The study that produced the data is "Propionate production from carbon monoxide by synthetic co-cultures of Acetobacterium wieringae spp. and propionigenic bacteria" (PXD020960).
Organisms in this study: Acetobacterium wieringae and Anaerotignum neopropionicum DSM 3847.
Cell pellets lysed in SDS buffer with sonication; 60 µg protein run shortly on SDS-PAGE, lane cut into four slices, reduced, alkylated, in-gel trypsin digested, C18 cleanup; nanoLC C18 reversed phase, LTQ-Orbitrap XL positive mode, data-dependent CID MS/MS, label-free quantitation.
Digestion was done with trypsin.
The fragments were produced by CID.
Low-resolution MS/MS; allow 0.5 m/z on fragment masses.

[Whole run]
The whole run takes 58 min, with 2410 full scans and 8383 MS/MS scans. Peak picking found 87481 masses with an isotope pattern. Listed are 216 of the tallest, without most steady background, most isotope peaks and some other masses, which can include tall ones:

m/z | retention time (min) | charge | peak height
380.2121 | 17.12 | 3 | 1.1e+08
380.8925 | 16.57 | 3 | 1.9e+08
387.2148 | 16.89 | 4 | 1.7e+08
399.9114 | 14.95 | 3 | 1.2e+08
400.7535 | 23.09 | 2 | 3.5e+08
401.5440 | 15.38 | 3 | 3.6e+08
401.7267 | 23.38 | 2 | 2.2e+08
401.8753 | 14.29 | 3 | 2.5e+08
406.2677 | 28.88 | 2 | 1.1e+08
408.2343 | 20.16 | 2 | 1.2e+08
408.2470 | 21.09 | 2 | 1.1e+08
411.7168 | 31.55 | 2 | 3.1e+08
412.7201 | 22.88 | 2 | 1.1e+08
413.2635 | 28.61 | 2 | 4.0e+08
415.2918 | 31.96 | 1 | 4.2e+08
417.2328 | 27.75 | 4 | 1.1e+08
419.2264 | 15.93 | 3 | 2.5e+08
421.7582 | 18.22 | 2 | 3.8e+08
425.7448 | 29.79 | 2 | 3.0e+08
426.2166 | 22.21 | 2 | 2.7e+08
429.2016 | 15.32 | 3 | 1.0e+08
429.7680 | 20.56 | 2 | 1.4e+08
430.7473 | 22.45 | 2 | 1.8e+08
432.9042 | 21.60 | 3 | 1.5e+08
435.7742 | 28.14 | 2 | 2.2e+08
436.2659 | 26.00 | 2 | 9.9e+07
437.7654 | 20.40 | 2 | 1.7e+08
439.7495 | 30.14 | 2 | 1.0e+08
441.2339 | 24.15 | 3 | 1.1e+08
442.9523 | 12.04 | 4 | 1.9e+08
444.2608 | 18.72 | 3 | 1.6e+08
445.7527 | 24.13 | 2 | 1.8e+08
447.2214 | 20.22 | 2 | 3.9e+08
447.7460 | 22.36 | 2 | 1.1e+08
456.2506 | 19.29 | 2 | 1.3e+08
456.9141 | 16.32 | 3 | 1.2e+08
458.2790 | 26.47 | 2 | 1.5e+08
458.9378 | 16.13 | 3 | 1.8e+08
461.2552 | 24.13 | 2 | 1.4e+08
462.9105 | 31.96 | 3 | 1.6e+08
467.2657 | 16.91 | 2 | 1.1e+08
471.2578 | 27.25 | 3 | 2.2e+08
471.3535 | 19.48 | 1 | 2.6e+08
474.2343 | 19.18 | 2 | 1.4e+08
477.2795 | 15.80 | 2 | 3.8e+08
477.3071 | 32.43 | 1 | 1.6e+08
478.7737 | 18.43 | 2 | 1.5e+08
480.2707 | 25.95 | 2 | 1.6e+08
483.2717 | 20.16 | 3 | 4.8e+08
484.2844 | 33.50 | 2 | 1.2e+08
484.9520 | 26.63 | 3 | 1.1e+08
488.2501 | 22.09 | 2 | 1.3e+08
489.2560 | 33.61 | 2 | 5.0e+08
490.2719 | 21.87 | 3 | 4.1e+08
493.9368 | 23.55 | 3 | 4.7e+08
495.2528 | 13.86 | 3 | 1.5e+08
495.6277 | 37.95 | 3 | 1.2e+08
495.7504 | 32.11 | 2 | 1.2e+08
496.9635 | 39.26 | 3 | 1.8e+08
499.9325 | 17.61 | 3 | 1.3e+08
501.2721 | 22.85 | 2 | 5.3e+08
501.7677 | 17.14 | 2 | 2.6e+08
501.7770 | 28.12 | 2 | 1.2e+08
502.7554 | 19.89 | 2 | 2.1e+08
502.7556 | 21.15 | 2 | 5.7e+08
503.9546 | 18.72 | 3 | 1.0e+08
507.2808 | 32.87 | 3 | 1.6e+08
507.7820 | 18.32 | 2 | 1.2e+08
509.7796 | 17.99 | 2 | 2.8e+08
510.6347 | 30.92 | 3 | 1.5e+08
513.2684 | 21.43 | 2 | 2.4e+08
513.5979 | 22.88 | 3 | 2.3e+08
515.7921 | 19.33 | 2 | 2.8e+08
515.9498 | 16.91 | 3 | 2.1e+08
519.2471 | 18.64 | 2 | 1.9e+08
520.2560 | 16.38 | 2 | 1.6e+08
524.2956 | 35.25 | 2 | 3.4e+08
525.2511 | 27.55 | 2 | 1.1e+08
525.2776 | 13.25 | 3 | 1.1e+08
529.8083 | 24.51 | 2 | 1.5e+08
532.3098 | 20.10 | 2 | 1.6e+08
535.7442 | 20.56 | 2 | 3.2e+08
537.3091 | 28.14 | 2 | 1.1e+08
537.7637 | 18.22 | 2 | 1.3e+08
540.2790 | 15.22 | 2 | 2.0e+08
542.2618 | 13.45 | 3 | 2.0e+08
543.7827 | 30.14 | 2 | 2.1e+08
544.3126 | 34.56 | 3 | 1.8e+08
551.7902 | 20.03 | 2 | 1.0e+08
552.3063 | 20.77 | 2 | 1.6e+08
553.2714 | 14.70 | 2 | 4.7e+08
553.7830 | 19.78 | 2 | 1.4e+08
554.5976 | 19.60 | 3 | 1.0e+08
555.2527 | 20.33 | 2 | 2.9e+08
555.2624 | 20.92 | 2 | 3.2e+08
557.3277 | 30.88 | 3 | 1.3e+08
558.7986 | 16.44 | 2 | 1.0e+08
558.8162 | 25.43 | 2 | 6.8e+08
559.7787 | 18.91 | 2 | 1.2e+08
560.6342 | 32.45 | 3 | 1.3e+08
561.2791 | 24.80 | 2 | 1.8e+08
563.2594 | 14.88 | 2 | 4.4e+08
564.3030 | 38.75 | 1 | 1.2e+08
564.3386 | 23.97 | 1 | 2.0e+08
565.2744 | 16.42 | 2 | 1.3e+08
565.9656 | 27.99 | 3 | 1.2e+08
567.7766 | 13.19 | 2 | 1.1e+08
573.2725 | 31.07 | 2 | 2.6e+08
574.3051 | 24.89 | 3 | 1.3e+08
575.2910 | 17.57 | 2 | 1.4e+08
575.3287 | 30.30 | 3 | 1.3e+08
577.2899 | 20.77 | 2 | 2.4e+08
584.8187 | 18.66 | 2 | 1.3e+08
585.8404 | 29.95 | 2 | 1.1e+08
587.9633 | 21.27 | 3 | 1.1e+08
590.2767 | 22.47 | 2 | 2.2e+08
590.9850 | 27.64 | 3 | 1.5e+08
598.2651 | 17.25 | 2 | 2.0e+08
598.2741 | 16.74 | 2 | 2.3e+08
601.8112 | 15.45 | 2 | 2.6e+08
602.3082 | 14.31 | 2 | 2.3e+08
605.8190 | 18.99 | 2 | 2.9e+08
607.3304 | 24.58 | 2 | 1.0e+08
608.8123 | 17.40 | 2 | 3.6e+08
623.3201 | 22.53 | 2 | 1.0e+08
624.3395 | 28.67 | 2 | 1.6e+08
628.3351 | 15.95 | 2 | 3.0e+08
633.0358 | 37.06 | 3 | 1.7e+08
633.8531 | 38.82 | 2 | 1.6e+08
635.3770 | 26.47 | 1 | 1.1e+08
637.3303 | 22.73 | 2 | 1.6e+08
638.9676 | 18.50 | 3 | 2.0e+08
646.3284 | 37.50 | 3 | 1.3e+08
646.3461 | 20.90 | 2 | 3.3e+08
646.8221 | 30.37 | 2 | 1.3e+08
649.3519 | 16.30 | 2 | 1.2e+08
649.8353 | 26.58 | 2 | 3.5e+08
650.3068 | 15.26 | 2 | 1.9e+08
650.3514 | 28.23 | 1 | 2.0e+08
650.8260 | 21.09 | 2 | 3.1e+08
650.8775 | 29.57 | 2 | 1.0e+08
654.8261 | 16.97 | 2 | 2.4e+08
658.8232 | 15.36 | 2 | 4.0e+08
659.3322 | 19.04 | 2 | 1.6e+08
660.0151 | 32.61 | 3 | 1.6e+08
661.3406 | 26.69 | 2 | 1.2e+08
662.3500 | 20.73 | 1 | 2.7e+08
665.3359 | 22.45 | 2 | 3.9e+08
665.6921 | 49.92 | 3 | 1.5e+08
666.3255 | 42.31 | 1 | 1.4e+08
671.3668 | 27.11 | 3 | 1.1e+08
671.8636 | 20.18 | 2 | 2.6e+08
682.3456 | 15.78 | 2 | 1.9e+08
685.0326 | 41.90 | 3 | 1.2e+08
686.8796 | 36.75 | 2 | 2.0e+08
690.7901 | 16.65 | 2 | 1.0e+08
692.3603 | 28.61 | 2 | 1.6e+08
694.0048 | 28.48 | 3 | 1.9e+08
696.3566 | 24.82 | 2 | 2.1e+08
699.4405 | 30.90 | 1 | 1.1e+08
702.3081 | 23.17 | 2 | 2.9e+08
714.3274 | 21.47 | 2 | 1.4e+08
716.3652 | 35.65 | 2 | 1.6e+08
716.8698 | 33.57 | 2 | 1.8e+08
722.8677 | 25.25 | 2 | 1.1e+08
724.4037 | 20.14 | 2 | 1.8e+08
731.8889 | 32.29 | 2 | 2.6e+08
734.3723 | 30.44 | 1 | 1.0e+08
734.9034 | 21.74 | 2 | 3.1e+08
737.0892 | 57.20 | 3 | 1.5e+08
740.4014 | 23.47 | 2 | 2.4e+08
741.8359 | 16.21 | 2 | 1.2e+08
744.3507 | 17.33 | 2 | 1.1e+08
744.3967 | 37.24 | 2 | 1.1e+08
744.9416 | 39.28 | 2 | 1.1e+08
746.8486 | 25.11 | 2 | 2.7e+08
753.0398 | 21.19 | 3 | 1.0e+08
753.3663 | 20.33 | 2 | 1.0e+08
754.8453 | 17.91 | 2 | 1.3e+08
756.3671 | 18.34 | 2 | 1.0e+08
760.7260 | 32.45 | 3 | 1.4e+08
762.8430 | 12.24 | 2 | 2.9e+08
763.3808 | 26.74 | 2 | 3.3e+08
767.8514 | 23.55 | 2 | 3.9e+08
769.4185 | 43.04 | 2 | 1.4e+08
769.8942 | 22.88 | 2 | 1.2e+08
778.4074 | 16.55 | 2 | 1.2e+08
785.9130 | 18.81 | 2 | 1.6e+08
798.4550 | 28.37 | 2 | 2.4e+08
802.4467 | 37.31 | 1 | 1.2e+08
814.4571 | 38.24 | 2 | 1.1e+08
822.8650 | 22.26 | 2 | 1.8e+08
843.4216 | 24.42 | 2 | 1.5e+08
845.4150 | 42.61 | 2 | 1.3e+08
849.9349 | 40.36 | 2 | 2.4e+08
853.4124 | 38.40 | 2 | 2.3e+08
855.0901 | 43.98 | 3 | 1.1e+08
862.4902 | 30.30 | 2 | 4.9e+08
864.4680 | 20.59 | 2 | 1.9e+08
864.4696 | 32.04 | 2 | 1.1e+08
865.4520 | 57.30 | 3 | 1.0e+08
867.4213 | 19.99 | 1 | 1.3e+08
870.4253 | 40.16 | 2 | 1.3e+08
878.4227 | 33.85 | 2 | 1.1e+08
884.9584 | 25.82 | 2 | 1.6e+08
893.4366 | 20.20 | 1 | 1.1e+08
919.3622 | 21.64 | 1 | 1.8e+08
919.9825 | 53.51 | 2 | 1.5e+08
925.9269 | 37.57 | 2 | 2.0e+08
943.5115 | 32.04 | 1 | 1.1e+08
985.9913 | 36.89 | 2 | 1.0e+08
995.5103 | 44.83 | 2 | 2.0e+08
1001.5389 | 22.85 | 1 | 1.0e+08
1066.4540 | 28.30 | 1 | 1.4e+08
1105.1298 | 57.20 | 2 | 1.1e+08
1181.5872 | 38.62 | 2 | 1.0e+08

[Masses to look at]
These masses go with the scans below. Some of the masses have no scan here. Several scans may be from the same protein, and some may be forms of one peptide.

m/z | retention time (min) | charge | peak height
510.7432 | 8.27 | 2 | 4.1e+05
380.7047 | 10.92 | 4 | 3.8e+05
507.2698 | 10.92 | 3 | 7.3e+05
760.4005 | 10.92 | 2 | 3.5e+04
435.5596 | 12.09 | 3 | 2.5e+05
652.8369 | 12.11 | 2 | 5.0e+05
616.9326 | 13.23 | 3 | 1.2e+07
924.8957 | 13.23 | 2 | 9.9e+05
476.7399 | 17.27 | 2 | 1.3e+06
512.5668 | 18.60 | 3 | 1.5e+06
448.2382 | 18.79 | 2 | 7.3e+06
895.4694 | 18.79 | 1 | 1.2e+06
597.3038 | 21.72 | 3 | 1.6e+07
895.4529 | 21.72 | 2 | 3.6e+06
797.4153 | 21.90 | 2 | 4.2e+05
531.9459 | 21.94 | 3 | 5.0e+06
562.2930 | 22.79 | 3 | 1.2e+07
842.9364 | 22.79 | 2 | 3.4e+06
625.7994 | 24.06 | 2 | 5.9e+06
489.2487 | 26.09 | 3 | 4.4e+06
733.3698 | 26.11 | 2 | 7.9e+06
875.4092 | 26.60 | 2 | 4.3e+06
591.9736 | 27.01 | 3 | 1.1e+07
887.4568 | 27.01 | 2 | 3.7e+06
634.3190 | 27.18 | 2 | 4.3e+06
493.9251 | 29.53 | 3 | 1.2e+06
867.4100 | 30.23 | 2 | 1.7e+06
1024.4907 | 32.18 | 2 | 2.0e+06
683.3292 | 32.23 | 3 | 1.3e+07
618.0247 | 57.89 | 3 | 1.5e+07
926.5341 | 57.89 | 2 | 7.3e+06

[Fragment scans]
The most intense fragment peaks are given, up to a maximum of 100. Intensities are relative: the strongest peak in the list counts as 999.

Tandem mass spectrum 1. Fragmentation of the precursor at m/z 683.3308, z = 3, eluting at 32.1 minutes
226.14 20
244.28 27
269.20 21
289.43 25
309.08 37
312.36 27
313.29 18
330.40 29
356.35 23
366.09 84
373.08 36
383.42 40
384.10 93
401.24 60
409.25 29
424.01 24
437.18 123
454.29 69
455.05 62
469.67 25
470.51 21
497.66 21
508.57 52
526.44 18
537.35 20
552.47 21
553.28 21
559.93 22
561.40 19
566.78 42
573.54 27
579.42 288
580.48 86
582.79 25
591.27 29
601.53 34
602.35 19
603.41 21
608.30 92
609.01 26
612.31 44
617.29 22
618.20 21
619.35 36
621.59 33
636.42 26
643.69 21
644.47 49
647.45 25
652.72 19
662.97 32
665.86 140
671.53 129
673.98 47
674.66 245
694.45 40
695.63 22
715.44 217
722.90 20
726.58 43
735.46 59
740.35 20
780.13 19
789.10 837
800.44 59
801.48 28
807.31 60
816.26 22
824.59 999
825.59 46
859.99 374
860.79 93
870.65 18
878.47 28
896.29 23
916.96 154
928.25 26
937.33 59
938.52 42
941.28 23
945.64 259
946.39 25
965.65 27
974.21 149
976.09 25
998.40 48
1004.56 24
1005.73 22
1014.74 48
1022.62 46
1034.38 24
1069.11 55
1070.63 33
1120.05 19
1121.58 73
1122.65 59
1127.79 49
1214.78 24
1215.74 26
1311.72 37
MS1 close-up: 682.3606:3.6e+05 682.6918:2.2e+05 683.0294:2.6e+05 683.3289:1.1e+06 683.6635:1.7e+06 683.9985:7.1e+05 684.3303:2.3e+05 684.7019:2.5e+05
Peak labels: 579.42 (y5), 694.45 (y6), 878.47 (y8), 1215.74 (y11), 608.30 (y11 2+), 665.86 (y12 2+), 715.44 (y13 2+), 789.10 (y14 2+), 824.59 (y15 2+), 859.99 (y16 2+), 916.96 (y17 2+), 945.64 (y18 2+), 974.21 (y19 2+), 401.24 (b5), 619.35 (b7), 384.10 (b5-NH3), 454.29 (b6-H2O), 580.48 (y5 M+1), 695.63 (y6 M+1)
Leading candidate: TGGNAAFVDAEHALDPTYAK [0.99]
Source protein: Protein RecA (recA, A0A1F2PDI5)

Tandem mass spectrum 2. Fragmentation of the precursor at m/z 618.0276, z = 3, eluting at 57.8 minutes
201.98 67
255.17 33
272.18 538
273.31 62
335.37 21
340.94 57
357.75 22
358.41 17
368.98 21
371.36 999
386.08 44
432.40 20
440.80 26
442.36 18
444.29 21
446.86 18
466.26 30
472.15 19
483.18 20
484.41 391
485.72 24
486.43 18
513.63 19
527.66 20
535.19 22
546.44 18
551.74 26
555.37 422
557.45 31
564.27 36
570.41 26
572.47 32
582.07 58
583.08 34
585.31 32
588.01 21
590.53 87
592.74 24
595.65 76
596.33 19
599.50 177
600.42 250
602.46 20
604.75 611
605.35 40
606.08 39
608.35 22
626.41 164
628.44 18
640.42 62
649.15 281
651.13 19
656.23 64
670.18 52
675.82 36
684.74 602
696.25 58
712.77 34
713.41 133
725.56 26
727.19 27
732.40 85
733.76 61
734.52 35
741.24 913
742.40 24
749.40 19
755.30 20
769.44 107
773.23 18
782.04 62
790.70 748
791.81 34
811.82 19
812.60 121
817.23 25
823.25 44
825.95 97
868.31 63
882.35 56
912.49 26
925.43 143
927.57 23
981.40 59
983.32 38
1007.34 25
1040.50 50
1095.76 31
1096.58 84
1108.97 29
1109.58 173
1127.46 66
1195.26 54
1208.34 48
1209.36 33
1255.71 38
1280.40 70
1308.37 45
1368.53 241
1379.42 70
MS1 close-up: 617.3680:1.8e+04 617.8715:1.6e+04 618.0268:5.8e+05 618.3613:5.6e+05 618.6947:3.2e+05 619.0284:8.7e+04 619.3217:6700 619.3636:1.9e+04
Peak labels: 272.18 (y2), 371.36 (y3), 484.41 (y4), 555.37 (y5), 626.41 (y6), 725.56 (y7), 927.57 (y9), 570.41 (y11 2+), 790.70 (y15 2+), 825.95 (y16 2+), 201.98 (b2), 386.08 (b4), 600.42 (b6), 713.41 (b7), 925.43 (b9), 649.15 (b13 2+), 1368.53 (b14), 684.74 (b14 2+), 741.24 (b15 2+), 1109.58 (b11-H2O), 604.75 (b12-H2O 2+), 732.40 (b15-H2O 2+), 812.60 (y8 or b8)
Leading candidate: SNAIDVIVIDSVAALVPR [0.90]
Source protein: Protein RecA (recA, A0A1F2PDI5)

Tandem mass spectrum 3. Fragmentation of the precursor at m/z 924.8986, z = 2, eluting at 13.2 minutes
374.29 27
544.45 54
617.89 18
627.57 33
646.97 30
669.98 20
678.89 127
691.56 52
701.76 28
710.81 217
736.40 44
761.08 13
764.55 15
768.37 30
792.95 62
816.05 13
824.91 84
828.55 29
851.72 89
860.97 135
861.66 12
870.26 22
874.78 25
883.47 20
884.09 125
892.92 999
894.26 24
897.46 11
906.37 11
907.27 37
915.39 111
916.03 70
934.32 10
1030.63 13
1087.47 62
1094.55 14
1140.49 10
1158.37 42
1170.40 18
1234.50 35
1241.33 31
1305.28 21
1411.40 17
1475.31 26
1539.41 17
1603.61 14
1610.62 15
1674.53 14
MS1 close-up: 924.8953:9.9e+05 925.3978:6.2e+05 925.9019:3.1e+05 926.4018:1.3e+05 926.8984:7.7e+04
Peak labels: 374.29 (y3), 691.56 (y6), 828.55 (y7), 915.39 (y8), 1087.47 (y10), 1234.50 (y11), 710.81 (y13 2+), 768.37 (y14 2+), 824.91 (y15 2+), 934.32 (b9), 1158.37 (b11), 1305.28 (b12), 1475.31 (b14), 1603.61 (b15), 701.76 (y13-H2O 2+), 916.03 (precursor-H2O 2+)
Leading candidate: AEIDGEM[+15.9949]GDSHM[+15.9949]GLQAR [0.99]
Source protein: Protein RecA (recA, A0A1F2PDI5)

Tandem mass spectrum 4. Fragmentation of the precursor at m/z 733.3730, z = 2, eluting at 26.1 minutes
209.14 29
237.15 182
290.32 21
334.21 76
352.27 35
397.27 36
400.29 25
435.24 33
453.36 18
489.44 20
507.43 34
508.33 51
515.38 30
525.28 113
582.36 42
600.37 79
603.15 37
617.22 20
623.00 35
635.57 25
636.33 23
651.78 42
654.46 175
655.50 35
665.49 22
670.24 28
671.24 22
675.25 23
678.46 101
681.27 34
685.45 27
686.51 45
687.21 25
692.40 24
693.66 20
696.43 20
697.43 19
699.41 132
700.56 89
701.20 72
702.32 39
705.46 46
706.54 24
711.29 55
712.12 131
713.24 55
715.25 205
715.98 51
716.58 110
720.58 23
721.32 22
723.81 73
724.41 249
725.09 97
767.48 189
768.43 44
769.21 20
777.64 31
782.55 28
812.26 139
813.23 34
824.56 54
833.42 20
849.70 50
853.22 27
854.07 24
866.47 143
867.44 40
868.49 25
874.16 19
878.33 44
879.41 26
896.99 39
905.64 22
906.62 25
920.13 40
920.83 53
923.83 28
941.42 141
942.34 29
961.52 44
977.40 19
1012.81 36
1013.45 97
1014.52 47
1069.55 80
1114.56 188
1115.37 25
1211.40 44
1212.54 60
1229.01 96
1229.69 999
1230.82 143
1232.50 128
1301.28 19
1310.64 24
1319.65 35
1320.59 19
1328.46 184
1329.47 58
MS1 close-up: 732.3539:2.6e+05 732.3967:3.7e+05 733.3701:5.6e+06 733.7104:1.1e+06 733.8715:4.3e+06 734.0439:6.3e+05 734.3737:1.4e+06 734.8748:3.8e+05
Peak labels: 397.27 (y3), 525.28 (y4), 654.46 (y5), 767.48 (y6), 866.47 (y7), 1013.45 (y8), 1114.56 (y9), 1229.69 (y10), 1328.46 (y11), 237.15 (b2), 352.27 (b3), 600.37 (b5), 699.41 (b6), 812.26 (b7), 941.42 (b8), 1069.55 (b9), 1232.50 (b10), 1319.65 (b11), 508.33 (y4-NH3), 1310.64 (y11-H2O), 334.21 (b3-H2O), 435.24 (b4-H2O), 582.36 (b5-H2O), 681.27 (b6-H2O), 209.14 (a2), 724.41 (precursor-H2O 2+), 655.50 (y5 M+1), 768.43 (y6 M+1), 813.23 (b7 M+1), 867.44 (y7 M+1), 942.34 (b8 M+1), 1014.52 (y8 M+1), 1115.37 (y9 M+1), 1230.82 (y10 M+1), 1320.59 (b11 M+1), 1329.47 (y11 M+1)
Leading candidate: HVDTFVLEQYSK [0.99]
Source protein: Uncharacterized protein (FXB42_13325, A0A5D0WKW6)

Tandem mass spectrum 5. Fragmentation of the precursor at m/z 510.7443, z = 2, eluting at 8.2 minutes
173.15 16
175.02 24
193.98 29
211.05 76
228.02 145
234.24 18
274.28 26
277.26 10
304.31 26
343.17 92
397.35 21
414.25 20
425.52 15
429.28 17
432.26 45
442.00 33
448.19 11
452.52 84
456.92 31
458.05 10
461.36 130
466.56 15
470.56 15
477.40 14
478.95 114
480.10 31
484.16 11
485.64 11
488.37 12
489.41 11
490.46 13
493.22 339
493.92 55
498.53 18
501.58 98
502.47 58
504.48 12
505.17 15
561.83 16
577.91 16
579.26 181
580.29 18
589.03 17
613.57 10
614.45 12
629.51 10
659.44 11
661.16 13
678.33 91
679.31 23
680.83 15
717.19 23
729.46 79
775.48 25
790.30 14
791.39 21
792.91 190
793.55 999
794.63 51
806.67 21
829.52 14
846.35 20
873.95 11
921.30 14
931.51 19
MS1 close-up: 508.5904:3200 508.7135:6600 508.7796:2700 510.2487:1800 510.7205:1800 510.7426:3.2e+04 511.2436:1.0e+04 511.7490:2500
Peak labels: 175.02 (y1), 304.31 (y2), 432.26 (y3), 579.26 (y4), 678.33 (y5), 793.55 (y6), 397.35 (y6 2+), 461.36 (y7 2+), 228.02 (b2), 343.17 (b3), 717.19 (b6), 846.35 (b7), 775.48 (y6-H2O), 452.52 (y7-H2O 2+), 211.05 (b2-NH3), 501.58 (precursor-H2O 2+), 580.29 (y4 M+1), 679.31 (y5 M+1), 794.63 (y6 M+1)
Leading candidate: VQDVM[+15.9949]QER [0.99]
Source protein: Uncharacterized protein (FXB42_13325, A0A5D0WKW6)

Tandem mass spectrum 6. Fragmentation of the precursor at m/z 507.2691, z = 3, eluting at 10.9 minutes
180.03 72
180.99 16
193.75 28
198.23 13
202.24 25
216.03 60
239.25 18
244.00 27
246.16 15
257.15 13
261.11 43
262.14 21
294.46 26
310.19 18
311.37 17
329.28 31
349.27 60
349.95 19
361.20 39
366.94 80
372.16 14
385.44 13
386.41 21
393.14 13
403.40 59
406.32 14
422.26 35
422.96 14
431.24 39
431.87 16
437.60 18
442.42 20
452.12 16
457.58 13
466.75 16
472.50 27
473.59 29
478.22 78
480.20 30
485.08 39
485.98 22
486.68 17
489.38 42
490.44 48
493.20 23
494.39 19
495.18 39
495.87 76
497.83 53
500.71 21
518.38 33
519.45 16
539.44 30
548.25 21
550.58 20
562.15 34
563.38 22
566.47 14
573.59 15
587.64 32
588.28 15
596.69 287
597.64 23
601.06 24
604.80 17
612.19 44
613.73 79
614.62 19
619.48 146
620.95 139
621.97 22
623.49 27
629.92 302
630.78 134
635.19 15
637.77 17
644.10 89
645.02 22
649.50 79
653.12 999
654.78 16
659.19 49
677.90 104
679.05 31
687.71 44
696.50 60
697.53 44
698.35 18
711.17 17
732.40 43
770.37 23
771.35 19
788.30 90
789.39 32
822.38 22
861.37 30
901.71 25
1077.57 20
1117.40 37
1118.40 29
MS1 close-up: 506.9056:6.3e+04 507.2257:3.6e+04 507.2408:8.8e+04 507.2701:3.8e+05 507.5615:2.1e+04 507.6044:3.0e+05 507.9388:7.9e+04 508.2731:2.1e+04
Peak labels: 619.48 (y5), 732.40 (y6), 366.94 (y6 2+), 861.37 (y7), 431.24 (y7 2+), 495.87 (y8 2+), 539.44 (y9 2+), 596.69 (y10 2+), 653.12 (y11 2+), 216.03 (b2), 329.28 (b3), 659.19 (b6), 788.30 (b7), 1117.40 (b10), 644.10 (y11-H2O 2+ or y11-NH3 2+), 789.39 (b7 M+1), 1118.40 (b10 M+1)
Leading candidate: SKINSEELTDKQK [0.99]
Source protein: Protein RecA (recA, A0A1F2PDI5)

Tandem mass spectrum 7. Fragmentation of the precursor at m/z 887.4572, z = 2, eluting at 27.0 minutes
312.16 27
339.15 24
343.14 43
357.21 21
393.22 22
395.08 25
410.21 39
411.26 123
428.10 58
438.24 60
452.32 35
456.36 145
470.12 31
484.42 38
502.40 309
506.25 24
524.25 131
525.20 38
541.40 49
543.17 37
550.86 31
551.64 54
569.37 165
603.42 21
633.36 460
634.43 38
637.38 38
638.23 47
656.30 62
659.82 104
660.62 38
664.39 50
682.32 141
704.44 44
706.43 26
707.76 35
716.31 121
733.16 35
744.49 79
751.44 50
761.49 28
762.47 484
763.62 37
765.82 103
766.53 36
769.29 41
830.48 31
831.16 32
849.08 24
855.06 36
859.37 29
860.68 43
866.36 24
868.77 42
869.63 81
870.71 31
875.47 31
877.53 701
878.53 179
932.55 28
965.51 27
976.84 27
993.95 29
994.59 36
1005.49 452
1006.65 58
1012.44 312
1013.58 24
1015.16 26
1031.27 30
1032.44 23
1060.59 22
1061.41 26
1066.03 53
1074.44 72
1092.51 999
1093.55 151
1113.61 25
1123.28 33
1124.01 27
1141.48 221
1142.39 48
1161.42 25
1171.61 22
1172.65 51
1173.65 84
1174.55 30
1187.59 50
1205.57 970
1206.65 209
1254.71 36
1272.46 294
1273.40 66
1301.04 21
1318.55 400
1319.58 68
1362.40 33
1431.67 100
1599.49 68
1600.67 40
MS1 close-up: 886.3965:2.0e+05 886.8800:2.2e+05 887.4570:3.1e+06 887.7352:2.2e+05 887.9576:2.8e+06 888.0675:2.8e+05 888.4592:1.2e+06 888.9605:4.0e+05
Peak labels: 502.40 (y4), 633.36 (y5), 762.47 (y6), 877.53 (y7), 1005.49 (y8), 1092.51 (y9), 1205.57 (y10), 1318.55 (y11), 659.82 (y11 2+), 1431.67 (y12), 716.31 (y12 2+), 765.82 (y13 2+), 343.14 (b4), 456.36 (b5), 569.37 (b6), 682.32 (b7), 1012.44 (b10), 1141.48 (b11), 1272.46 (b12), 1074.44 (y9-H2O), 1187.59 (y10-H2O), 438.24 (b5-H2O), 664.39 (b7-H2O), 751.44 (b8-H2O), 994.59 (b10-H2O), 1254.71 (b12-H2O), 541.40 (a6), 869.63 (a9), 634.43 (y5 M+1), 763.62 (y6 M+1), 1006.65 (y8 M+1), 1013.58 (b10 M+1), 1093.55 (y9 M+1), 1142.39 (b11 M+1), 1206.65 (y10 M+1), 1273.40 (b12 M+1), 1319.58 (y11 M+1)
Leading candidate: GGEVLILSKDEMPTER [0.99]
Source protein: Uncharacterized protein (FXB42_13325, A0A5D0WKW6)

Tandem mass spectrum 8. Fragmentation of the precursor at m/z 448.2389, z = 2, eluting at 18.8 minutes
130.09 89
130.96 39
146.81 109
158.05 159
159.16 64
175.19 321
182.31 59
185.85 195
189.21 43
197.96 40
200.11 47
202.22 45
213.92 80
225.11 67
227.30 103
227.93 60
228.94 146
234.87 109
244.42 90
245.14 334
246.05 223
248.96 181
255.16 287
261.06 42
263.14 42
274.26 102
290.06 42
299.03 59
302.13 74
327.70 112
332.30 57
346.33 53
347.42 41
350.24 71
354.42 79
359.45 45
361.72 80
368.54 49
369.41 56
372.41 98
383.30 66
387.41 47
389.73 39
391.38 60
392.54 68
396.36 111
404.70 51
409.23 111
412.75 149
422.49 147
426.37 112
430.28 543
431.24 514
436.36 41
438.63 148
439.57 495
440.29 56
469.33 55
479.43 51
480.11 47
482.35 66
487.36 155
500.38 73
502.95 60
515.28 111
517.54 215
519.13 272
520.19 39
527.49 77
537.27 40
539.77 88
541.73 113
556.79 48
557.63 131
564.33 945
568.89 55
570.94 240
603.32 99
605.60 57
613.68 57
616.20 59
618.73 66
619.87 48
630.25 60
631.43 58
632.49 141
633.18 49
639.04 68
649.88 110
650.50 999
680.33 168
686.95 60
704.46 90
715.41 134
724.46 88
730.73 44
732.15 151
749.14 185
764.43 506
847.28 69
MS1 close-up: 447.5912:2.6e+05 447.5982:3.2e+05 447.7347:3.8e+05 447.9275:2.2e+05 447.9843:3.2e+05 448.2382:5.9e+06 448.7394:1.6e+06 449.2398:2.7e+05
Peak labels: 487.36 (y4), 244.42 (y4 2+), 650.50 (y5), 764.43 (y6), 409.23 (b3), 537.27 (b4), 130.09 (y1-NH3), 228.94 (b2-NH3), 519.13 (b4-H2O), 439.57 (precursor-H2O 2+)
Leading candidate: MNYQIVK [0.95]
Source protein: Uncharacterized protein (FXB42_13325, A0A5D0WKW6)

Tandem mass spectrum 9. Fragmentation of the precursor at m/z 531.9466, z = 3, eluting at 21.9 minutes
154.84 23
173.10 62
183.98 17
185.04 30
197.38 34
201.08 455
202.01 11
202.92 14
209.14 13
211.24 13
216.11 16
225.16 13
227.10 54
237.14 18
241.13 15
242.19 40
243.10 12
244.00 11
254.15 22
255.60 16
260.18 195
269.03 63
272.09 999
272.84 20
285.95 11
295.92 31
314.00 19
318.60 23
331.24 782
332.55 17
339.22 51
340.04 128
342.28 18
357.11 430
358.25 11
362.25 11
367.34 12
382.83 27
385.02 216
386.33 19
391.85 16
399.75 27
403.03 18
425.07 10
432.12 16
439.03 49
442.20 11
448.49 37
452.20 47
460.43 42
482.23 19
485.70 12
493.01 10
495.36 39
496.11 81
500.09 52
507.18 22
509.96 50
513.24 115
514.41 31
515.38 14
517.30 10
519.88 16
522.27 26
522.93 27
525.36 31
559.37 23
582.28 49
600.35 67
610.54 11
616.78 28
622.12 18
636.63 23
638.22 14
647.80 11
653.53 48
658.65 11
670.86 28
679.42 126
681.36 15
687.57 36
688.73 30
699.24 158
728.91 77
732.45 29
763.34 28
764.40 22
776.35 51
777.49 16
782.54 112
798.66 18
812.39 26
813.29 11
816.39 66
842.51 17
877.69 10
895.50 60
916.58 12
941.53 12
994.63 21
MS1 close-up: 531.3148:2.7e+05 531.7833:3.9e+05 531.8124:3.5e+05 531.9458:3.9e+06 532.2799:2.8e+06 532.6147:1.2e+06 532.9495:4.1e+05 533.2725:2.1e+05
Compared with scan 4, this peptide measures about 128.09 Da heavier. Shared peaks include that scan's b5, b6 and b7. Shifted by that mass: that scan's y3 to 525.36 (y4 here), y4 to 653.53 (y5 here), y5 to 782.54 (y6 here), y6 to 895.50 (y7 here), y7 to 994.63 (y8 here).
Peak labels: 525.36 (y4), 653.53 (y5), 782.54 (y6), 895.50 (y7), 448.49 (y7 2+), 994.63 (y8), 679.42 (y11 2+), 728.91 (y12 2+), 600.35 (b5), 699.24 (b6), 812.39 (b7), 582.28 (b5-H2O), 813.29 (b7 M+1)
Leading candidate: HVDTFVLEQYSKK [0.99]
Source protein: Uncharacterized protein (FXB42_13325, A0A5D0WKW6)

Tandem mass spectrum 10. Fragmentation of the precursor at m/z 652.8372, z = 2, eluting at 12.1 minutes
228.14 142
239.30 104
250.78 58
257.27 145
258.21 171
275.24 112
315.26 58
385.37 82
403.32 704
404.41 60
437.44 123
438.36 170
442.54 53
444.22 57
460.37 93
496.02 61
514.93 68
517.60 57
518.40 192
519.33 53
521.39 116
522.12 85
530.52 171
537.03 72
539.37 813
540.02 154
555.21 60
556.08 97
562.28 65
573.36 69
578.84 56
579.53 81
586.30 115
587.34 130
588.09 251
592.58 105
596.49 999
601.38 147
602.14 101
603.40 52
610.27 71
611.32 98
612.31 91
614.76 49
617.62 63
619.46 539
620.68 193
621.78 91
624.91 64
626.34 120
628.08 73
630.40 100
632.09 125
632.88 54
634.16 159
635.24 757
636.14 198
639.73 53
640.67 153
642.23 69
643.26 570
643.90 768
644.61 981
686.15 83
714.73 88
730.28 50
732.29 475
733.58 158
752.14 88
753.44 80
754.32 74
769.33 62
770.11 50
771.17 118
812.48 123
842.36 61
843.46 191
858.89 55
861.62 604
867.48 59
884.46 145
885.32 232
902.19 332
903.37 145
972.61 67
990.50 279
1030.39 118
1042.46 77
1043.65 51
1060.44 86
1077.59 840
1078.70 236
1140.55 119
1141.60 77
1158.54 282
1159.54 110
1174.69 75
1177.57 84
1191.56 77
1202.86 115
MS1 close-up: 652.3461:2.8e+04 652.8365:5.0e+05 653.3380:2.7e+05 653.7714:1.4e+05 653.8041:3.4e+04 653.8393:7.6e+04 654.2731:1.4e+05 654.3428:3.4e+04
Against scan 6, this peptide measures about 215.13 Da lighter. Shared peaks include scan 6's y5, y6, y7, y8 2+, y9 2+ and y10 2+. Moved by the same mass: that scan's b6 to 444.22 (b4 here), b7 to 573.36 (b5 here).
Peak labels: 275.24 (y2), 403.32 (y3), 518.40 (y4), 619.46 (y5), 732.29 (y6), 861.62 (y7), 990.50 (y8), 496.02 (y8 2+), 1077.59 (y9), 539.37 (y9 2+), 1191.56 (y10), 596.49 (y10 2+), 228.14 (b2), 315.26 (b3), 444.22 (b4), 573.36 (b5), 1030.39 (b9), 1158.54 (b10), 257.27 (y2-H2O), 258.21 (y2-NH3), 385.37 (y3-H2O), 601.38 (y5-H2O), 843.46 (y7-H2O), 972.61 (y8-H2O), 1174.69 (y10-NH3), 555.21 (b5-H2O), 769.33 (b7-H2O), 884.46 (b8-H2O), 1140.55 (b10-H2O), 643.90 (precursor-H2O 2+), 404.41 (y3 M+1), 519.33 (y4 M+1), 1078.70 (y9 M+1), 1159.54 (b10 M+1)
Leading candidate: INSEELTDKQK [0.99]
Source protein: Protein RecA (recA, A0A1F2PDI5)

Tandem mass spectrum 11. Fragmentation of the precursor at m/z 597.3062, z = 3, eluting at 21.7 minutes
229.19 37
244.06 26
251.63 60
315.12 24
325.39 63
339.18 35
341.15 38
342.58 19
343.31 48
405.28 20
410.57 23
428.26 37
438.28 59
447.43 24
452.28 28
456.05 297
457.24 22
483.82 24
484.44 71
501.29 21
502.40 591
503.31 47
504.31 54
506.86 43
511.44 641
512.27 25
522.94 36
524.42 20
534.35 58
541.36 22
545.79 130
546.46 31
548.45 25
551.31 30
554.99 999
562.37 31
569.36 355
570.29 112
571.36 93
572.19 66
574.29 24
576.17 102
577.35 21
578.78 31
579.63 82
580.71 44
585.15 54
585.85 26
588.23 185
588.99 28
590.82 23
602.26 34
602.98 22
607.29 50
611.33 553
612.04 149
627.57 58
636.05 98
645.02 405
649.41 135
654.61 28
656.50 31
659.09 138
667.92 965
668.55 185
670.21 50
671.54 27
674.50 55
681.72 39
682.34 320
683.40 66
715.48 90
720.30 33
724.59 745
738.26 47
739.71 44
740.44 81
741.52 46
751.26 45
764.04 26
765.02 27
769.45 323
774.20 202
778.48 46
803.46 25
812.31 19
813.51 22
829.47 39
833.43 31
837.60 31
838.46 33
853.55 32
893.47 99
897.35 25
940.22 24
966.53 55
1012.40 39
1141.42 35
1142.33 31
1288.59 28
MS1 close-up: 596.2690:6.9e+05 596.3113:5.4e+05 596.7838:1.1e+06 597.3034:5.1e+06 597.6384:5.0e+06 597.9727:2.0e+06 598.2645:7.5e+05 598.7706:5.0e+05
Relative to scan 7, this peptide measures about 16.00 Da heavier. Shared peaks include that scan's b4, b5, b6, b7 and y4. Moved by the same mass, divided by the ion's charge: that scan's b12 to 1288.59, y5 to 649.41, y6 to 778.48, y7 to 893.47, y11 2+ to 667.92.
Peak labels: 405.28 (y3), 502.40 (y4), 649.41 (y5), 778.48 (y6), 893.47 (y7), 511.44 (y8 2+), 554.99 (y9 2+), 611.33 (y10 2+), 667.92 (y11 2+), 724.59 (y12 2+), 774.20 (y13 2+), 838.46 (y14 2+), 244.06 (b3), 343.31 (b4), 456.05 (b5), 569.36 (b6), 682.34 (b7), 769.45 (b8), 506.86 (b10 2+), 1288.59 (b12), 645.02 (b12 2+), 545.79 (y9-H2O 2+), 659.09 (y11-H2O 2+), 715.48 (y12-H2O 2+), 551.31 (b6-H2O), 636.05 (b12-H2O 2+), 457.24 (b5 M+1), 503.31 (y4 M+1), 570.29 (b6 M+1), 683.40 (b7 M+1)
Leading candidate: GGEVLILSKDEM[+15.9949]PTER [0.99]
Source protein: Uncharacterized protein (FXB42_13325, A0A5D0WKW6)

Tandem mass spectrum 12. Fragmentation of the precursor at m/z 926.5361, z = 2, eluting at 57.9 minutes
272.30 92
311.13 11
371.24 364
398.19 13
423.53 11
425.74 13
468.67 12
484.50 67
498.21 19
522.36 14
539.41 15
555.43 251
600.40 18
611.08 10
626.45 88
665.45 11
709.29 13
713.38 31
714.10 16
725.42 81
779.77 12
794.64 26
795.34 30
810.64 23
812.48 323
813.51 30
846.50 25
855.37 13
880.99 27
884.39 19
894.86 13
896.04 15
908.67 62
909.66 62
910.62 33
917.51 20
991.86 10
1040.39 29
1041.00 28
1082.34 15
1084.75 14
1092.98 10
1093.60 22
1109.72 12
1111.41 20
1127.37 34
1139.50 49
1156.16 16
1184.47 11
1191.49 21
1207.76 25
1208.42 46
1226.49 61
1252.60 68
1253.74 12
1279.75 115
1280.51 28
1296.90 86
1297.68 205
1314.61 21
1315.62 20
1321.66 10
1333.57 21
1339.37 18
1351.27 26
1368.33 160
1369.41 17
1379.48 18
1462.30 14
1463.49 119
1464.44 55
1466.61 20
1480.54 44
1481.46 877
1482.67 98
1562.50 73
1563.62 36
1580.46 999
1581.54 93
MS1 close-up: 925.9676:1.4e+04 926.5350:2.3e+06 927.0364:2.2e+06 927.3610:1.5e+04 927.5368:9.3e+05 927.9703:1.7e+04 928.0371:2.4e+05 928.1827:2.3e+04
Same neutral mass as scan 2, at another charge and at about the same time. Recurring here: scan 2's b7, y2, y3, y4, y5, y6 and y7.
Peak labels: 272.30 (y2), 371.24 (y3), 484.50 (y4), 555.43 (y5), 626.45 (y6), 725.42 (y7), 1139.50 (y11), 1252.60 (y12), 713.38 (b7), 1127.37 (b11), 1226.49 (b12), 1297.68 (b13), 1481.46 (b15), 908.67 (b9-NH3), 1279.75 (b13-H2O), 812.48 (y8 or b8), 917.51 (precursor-H2O 2+), 1253.74 (y12 M+1)
Leading candidate: SNAIDVIVIDSVAALVPR [0.98]
Source protein: Protein RecA (recA, A0A1F2PDI5)

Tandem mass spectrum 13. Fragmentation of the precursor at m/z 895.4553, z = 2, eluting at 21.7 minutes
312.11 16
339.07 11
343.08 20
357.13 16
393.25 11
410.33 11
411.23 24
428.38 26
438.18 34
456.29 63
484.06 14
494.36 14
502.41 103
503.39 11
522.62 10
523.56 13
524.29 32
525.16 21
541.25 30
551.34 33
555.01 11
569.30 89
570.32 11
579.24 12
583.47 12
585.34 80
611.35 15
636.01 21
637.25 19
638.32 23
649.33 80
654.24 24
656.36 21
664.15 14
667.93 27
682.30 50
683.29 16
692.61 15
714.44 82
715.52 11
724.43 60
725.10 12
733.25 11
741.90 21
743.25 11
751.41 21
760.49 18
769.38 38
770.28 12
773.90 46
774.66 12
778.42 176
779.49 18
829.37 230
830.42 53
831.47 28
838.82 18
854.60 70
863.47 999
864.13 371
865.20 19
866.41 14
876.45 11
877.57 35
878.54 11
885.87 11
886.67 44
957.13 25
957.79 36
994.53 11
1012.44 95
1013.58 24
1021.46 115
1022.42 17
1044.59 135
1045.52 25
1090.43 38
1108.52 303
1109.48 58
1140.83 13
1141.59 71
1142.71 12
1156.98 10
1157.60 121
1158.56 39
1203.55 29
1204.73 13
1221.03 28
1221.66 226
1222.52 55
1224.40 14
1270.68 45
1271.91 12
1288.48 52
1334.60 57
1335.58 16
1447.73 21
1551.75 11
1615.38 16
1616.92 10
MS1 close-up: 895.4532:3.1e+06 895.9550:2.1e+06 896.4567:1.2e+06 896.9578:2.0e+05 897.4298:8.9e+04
Same neutral mass as scan 11, in a different charge state and at about the same time. Recurring here: that scan's b8, b12, y4, y5, y6, y11 2+, y12 2+ and y13 2+.
Peak labels: 502.41 (y4), 649.33 (y5), 778.42 (y6), 1021.46 (y8), 1108.52 (y9), 1221.66 (y10), 1334.60 (y11), 667.93 (y11 2+), 1447.73 (y12), 724.43 (y12 2+), 773.90 (y13 2+), 456.29 (b5), 569.30 (b6), 682.30 (b7), 769.38 (b8), 1012.44 (b10), 1141.59 (b11), 1288.48 (b12), 1090.43 (y9-H2O), 1203.55 (y10-H2O), 829.37 (y14-H2O 2+), 438.18 (b5-H2O), 551.34 (b6-H2O), 751.41 (b8-H2O), 1270.68 (b12-H2O), 428.38 (a5), 541.25 (a6), 886.67 (precursor-H2O 2+), 503.39 (y4 M+1), 570.32 (b6 M+1), 683.29 (b7 M+1), 770.28 (b8 M+1), 779.49 (y6 M+1), 1013.58 (b10 M+1), 1022.42 (y8 M+1), 1109.48 (y9 M+1), 1142.71 (b11 M+1), 1204.73 (y10-H2O M+1), 1222.52 (y10 M+1), 1335.58 (y11 M+1)
Leading candidate: GGEVLILSKDEM[+15.9949]PTER [0.99]
Source protein: Uncharacterized protein (FXB42_13325, A0A5D0WKW6)

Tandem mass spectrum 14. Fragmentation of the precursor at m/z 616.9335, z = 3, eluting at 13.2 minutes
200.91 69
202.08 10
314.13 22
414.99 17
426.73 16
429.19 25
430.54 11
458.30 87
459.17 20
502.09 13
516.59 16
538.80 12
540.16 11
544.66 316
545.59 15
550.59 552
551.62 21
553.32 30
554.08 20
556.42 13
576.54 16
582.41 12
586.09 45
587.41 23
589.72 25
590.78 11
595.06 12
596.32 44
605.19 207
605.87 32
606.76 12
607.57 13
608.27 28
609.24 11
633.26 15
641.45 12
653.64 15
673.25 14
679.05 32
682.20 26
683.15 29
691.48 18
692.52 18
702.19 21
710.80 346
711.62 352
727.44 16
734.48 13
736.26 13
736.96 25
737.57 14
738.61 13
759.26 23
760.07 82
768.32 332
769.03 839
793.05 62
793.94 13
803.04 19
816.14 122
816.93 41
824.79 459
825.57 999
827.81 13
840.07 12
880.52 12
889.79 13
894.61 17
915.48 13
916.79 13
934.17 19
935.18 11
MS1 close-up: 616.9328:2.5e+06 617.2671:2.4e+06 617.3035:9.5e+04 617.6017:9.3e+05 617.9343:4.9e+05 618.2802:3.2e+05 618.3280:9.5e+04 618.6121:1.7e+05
Same neutral mass as scan 3, in a different charge state and at about the same time. The peaks in common include that scan's y13 2+, y14 2+ and y15 2+.
Peak labels: 710.80 (y13 2+), 768.32 (y14 2+), 824.79 (y15 2+), 550.59 (y15 3+), 200.91 (b2), 314.13 (b3), 429.19 (b4), 759.26 (y14-H2O 2+), 760.07 (y14-NH3 2+), 816.14 (y15-H2O 2+), 458.30 (y8 2+ or a5)
Leading candidate: AEIDGEM[+15.9949]GDSHM[+15.9949]GLQAR [0.99]
Source protein: Protein RecA (recA, A0A1F2PDI5)

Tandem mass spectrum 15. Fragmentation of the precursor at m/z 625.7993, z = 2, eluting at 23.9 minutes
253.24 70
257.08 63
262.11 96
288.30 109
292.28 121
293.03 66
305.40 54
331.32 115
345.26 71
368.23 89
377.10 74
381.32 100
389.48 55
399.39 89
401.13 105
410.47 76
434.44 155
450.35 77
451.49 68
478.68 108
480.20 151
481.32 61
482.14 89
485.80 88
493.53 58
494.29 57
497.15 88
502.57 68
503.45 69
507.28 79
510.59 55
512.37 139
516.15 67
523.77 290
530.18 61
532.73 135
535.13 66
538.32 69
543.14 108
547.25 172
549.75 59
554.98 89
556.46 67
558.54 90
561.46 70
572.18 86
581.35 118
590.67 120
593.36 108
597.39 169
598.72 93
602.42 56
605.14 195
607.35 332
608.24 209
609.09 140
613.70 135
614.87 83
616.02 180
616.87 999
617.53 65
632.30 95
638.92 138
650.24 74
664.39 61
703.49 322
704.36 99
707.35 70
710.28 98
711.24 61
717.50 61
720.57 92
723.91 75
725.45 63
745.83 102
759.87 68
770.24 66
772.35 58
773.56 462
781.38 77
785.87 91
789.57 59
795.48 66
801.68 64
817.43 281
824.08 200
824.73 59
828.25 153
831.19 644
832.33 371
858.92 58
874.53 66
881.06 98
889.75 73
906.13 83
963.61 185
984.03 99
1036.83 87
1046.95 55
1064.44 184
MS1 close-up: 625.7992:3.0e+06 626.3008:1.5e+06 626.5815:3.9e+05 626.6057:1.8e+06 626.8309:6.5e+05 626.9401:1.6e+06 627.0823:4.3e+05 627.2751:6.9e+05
Peak labels: 377.10 (y3), 547.25 (y5), 703.49 (y7), 963.61 (y9), 1064.44 (y10), 532.73 (y10 2+), 288.30 (b3), 605.14 (b6), 817.43 (b8), 874.53 (b9), 401.13 (b4-H2O), 616.87 (precursor-H2O 2+)
Leading candidate: DATMEGVLGTEK [0.99]
Source protein: Uncharacterized protein (FXB42_13325, A0A5D0WKW6)

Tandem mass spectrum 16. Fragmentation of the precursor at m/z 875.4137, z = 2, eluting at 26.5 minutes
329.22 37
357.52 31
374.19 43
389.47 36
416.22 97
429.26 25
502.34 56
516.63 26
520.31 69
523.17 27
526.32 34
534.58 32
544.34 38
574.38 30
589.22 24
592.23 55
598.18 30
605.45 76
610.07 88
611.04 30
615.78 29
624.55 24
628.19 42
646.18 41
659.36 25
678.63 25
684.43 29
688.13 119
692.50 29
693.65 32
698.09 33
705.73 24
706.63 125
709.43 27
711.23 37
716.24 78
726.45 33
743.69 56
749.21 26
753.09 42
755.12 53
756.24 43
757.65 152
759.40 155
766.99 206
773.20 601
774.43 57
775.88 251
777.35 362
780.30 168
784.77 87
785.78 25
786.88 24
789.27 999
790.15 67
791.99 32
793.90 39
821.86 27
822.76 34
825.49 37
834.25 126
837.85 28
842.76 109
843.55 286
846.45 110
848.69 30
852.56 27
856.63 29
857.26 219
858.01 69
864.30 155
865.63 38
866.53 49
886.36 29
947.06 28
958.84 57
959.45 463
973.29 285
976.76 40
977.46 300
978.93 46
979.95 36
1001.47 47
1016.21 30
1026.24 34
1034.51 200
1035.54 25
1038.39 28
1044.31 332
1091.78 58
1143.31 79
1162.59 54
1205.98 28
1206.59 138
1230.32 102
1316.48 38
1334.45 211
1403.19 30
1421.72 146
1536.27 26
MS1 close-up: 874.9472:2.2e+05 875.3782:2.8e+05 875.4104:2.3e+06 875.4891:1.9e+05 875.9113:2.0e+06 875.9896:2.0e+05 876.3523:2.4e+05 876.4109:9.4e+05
Peak labels: 416.22 (y3), 716.24 (y6), 773.20 (y7), 886.36 (y8), 973.29 (y9), 1044.31 (y10), 1230.32 (y12), 789.27 (y15 2+), 520.31 (b5), 777.35 (b8), 864.30 (b9), 977.46 (b10), 1034.51 (b11), 1206.59 (b13), 1334.45 (b14), 1421.72 (b15), 784.77 (b16 2+), 780.30 (y15-H2O 2+), 589.22 (b6-H2O), 759.40 (b8-H2O), 846.45 (b9-H2O), 959.45 (b10-H2O), 1035.54 (b11 M+1)
Leading candidate: TAPHLSVASIGGDQSM[+15.9949]Y [0.99]
Source protein: Uncharacterized protein (FXB42_13325, A0A5D0WKW6)

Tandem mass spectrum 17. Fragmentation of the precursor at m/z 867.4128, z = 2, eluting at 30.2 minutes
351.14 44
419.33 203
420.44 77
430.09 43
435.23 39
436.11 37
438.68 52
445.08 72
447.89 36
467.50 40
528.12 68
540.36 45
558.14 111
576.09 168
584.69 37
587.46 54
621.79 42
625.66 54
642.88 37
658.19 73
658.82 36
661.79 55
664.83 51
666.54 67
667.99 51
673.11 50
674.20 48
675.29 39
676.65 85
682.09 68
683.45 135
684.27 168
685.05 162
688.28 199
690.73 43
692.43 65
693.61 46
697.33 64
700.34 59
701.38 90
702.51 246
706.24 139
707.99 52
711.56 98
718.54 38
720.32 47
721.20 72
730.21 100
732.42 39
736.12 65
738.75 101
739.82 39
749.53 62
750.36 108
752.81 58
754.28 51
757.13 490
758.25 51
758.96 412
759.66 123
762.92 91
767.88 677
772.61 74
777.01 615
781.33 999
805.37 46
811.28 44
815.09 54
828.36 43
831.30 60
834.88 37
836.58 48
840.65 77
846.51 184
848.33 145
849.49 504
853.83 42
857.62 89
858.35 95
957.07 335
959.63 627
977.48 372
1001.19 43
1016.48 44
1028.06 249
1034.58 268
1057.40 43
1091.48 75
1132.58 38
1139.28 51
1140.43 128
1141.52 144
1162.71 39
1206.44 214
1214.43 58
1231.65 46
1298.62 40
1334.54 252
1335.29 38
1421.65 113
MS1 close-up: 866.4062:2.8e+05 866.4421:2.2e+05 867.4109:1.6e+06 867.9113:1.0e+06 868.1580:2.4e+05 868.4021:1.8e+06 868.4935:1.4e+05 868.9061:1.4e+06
Compared with scan 16, the neutral mass is about 16.00 Da lighter. The peaks in common include that scan's b10, b11, b13, b14 and b15. Shifted by that mass, divided by the ion's charge: that scan's y7 to 757.13, y9 to 957.07, y10 to 1028.06, y12 to 1214.43, y15 2+ to 781.33.
Peak labels: 528.12 (y4), 757.13 (y7), 957.07 (y9), 1028.06 (y10), 1214.43 (y12), 781.33 (y15 2+), 706.24 (b7), 977.48 (b10), 1034.58 (b11), 1091.48 (b12), 1206.44 (b13), 1334.54 (b14), 1421.65 (b15), 682.09 (y6-H2O), 688.28 (b7-H2O), 1016.48 (b11-H2O), 777.01 (b16 2+ or b8), 858.35 (precursor-H2O 2+), 758.25 (y7 M+1)
Leading candidate: TAPHLSVASIGGDQSMY [0.99]
Source protein: Uncharacterized protein (FXB42_13325, A0A5D0WKW6)

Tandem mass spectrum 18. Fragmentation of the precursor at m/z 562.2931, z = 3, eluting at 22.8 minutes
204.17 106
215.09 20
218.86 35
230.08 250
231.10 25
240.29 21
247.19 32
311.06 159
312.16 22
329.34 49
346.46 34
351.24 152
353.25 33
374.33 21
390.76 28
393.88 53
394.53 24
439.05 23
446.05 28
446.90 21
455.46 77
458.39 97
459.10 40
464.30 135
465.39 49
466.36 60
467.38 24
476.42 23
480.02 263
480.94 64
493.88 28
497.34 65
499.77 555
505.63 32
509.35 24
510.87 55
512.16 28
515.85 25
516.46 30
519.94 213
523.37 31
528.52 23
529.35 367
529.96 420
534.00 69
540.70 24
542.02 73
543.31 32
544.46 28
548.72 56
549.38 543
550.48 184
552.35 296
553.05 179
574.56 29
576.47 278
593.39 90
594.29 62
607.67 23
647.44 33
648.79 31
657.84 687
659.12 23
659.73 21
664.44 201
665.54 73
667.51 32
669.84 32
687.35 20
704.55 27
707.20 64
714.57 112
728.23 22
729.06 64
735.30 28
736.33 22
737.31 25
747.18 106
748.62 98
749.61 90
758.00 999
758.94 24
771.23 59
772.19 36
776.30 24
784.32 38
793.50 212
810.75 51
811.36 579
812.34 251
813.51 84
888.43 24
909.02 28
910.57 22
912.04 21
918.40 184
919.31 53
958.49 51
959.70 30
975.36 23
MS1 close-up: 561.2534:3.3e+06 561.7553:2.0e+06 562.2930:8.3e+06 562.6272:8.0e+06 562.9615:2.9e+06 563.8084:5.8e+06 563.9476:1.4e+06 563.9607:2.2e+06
Peak labels: 329.34 (y3), 466.36 (y4), 519.94 (y9 2+), 576.47 (y10 2+), 657.84 (y11 2+), 714.57 (y12 2+), 758.00 (y13 2+), 793.50 (y14 2+), 529.35 (y14 3+), 647.44 (b6), 311.06 (y3-H2O), 230.08 (a3), 467.38 (y4 M+1)
Leading candidate: VASLYLEENTVHPGR [0.99]
Source protein: Uncharacterized protein (FXB42_13325, A0A5D0WKW6)

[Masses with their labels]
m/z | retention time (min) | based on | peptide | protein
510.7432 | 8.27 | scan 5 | VQDVM[+15.9949]QER | Uncharacterized protein (A0A5D0WKW6)
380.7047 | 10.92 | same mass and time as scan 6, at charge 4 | SKINSEELTDKQK | recA
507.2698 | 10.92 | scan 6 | SKINSEELTDKQK | recA
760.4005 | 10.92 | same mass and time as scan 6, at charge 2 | SKINSEELTDKQK | recA
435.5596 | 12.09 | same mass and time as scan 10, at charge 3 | INSEELTDKQK | recA
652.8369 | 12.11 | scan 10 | INSEELTDKQK | recA
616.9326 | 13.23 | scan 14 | AEIDGEM[+15.9949]GDSHM[+15.9949]GLQAR | recA
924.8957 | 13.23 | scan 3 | AEIDGEM[+15.9949]GDSHM[+15.9949]GLQAR | recA
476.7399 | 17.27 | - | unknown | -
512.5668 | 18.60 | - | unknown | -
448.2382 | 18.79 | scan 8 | MNYQIVK | Uncharacterized protein (A0A5D0WKW6)
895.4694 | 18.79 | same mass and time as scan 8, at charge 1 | MNYQIVK | Uncharacterized protein (A0A5D0WKW6)
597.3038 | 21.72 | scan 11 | GGEVLILSKDEM[+15.9949]PTER | Uncharacterized protein (A0A5D0WKW6)
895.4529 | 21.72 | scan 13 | GGEVLILSKDEM[+15.9949]PTER | Uncharacterized protein (A0A5D0WKW6)
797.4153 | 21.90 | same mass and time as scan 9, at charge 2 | HVDTFVLEQYSKK | Uncharacterized protein (A0A5D0WKW6)
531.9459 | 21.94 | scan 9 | HVDTFVLEQYSKK | Uncharacterized protein (A0A5D0WKW6)
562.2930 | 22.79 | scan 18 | VASLYLEENTVHPGR | Uncharacterized protein (A0A5D0WKW6)
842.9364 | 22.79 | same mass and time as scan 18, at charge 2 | VASLYLEENTVHPGR | Uncharacterized protein (A0A5D0WKW6)
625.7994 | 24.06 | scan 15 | DATMEGVLGTEK | Uncharacterized protein (A0A5D0WKW6)
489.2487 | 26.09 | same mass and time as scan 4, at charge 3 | HVDTFVLEQYSK | Uncharacterized protein (A0A5D0WKW6)
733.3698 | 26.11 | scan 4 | HVDTFVLEQYSK | Uncharacterized protein (A0A5D0WKW6)
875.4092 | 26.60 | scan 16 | TAPHLSVASIGGDQSM[+15.9949]Y | Uncharacterized protein (A0A5D0WKW6)
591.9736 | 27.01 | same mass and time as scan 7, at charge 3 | GGEVLILSKDEMPTER | Uncharacterized protein (A0A5D0WKW6)
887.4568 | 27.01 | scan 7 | GGEVLILSKDEMPTER | Uncharacterized protein (A0A5D0WKW6)
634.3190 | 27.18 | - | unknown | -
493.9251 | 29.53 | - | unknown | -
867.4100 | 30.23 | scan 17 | TAPHLSVASIGGDQSMY | Uncharacterized protein (A0A5D0WKW6)
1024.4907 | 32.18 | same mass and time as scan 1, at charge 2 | TGGNAAFVDAEHALDPTYAK | recA
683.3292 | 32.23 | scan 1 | TGGNAAFVDAEHALDPTYAK | recA
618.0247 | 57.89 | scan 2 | SNAIDVIVIDSVAALVPR | recA
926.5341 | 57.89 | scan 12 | SNAIDVIVIDSVAALVPR | recA

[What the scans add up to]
- Scans 1, 2, 3, 6, 10, 12 and 14: 5 peptides of Protein RecA (recA, A0A1F2PDI5). These scans cover residues 5-17, 96-115 and 145-179 of its 360 residues.
- Scans 4, 5, 7, 8, 9, 11, 13, 15, 16, 17 and 18: 8 peptides of Uncharacterized protein (FXB42_13325, A0A5D0WKW6). These scans cover residues 1-7, 157-185, 205-217, 264-271, 308-322 and 355-370 of its 378 residues.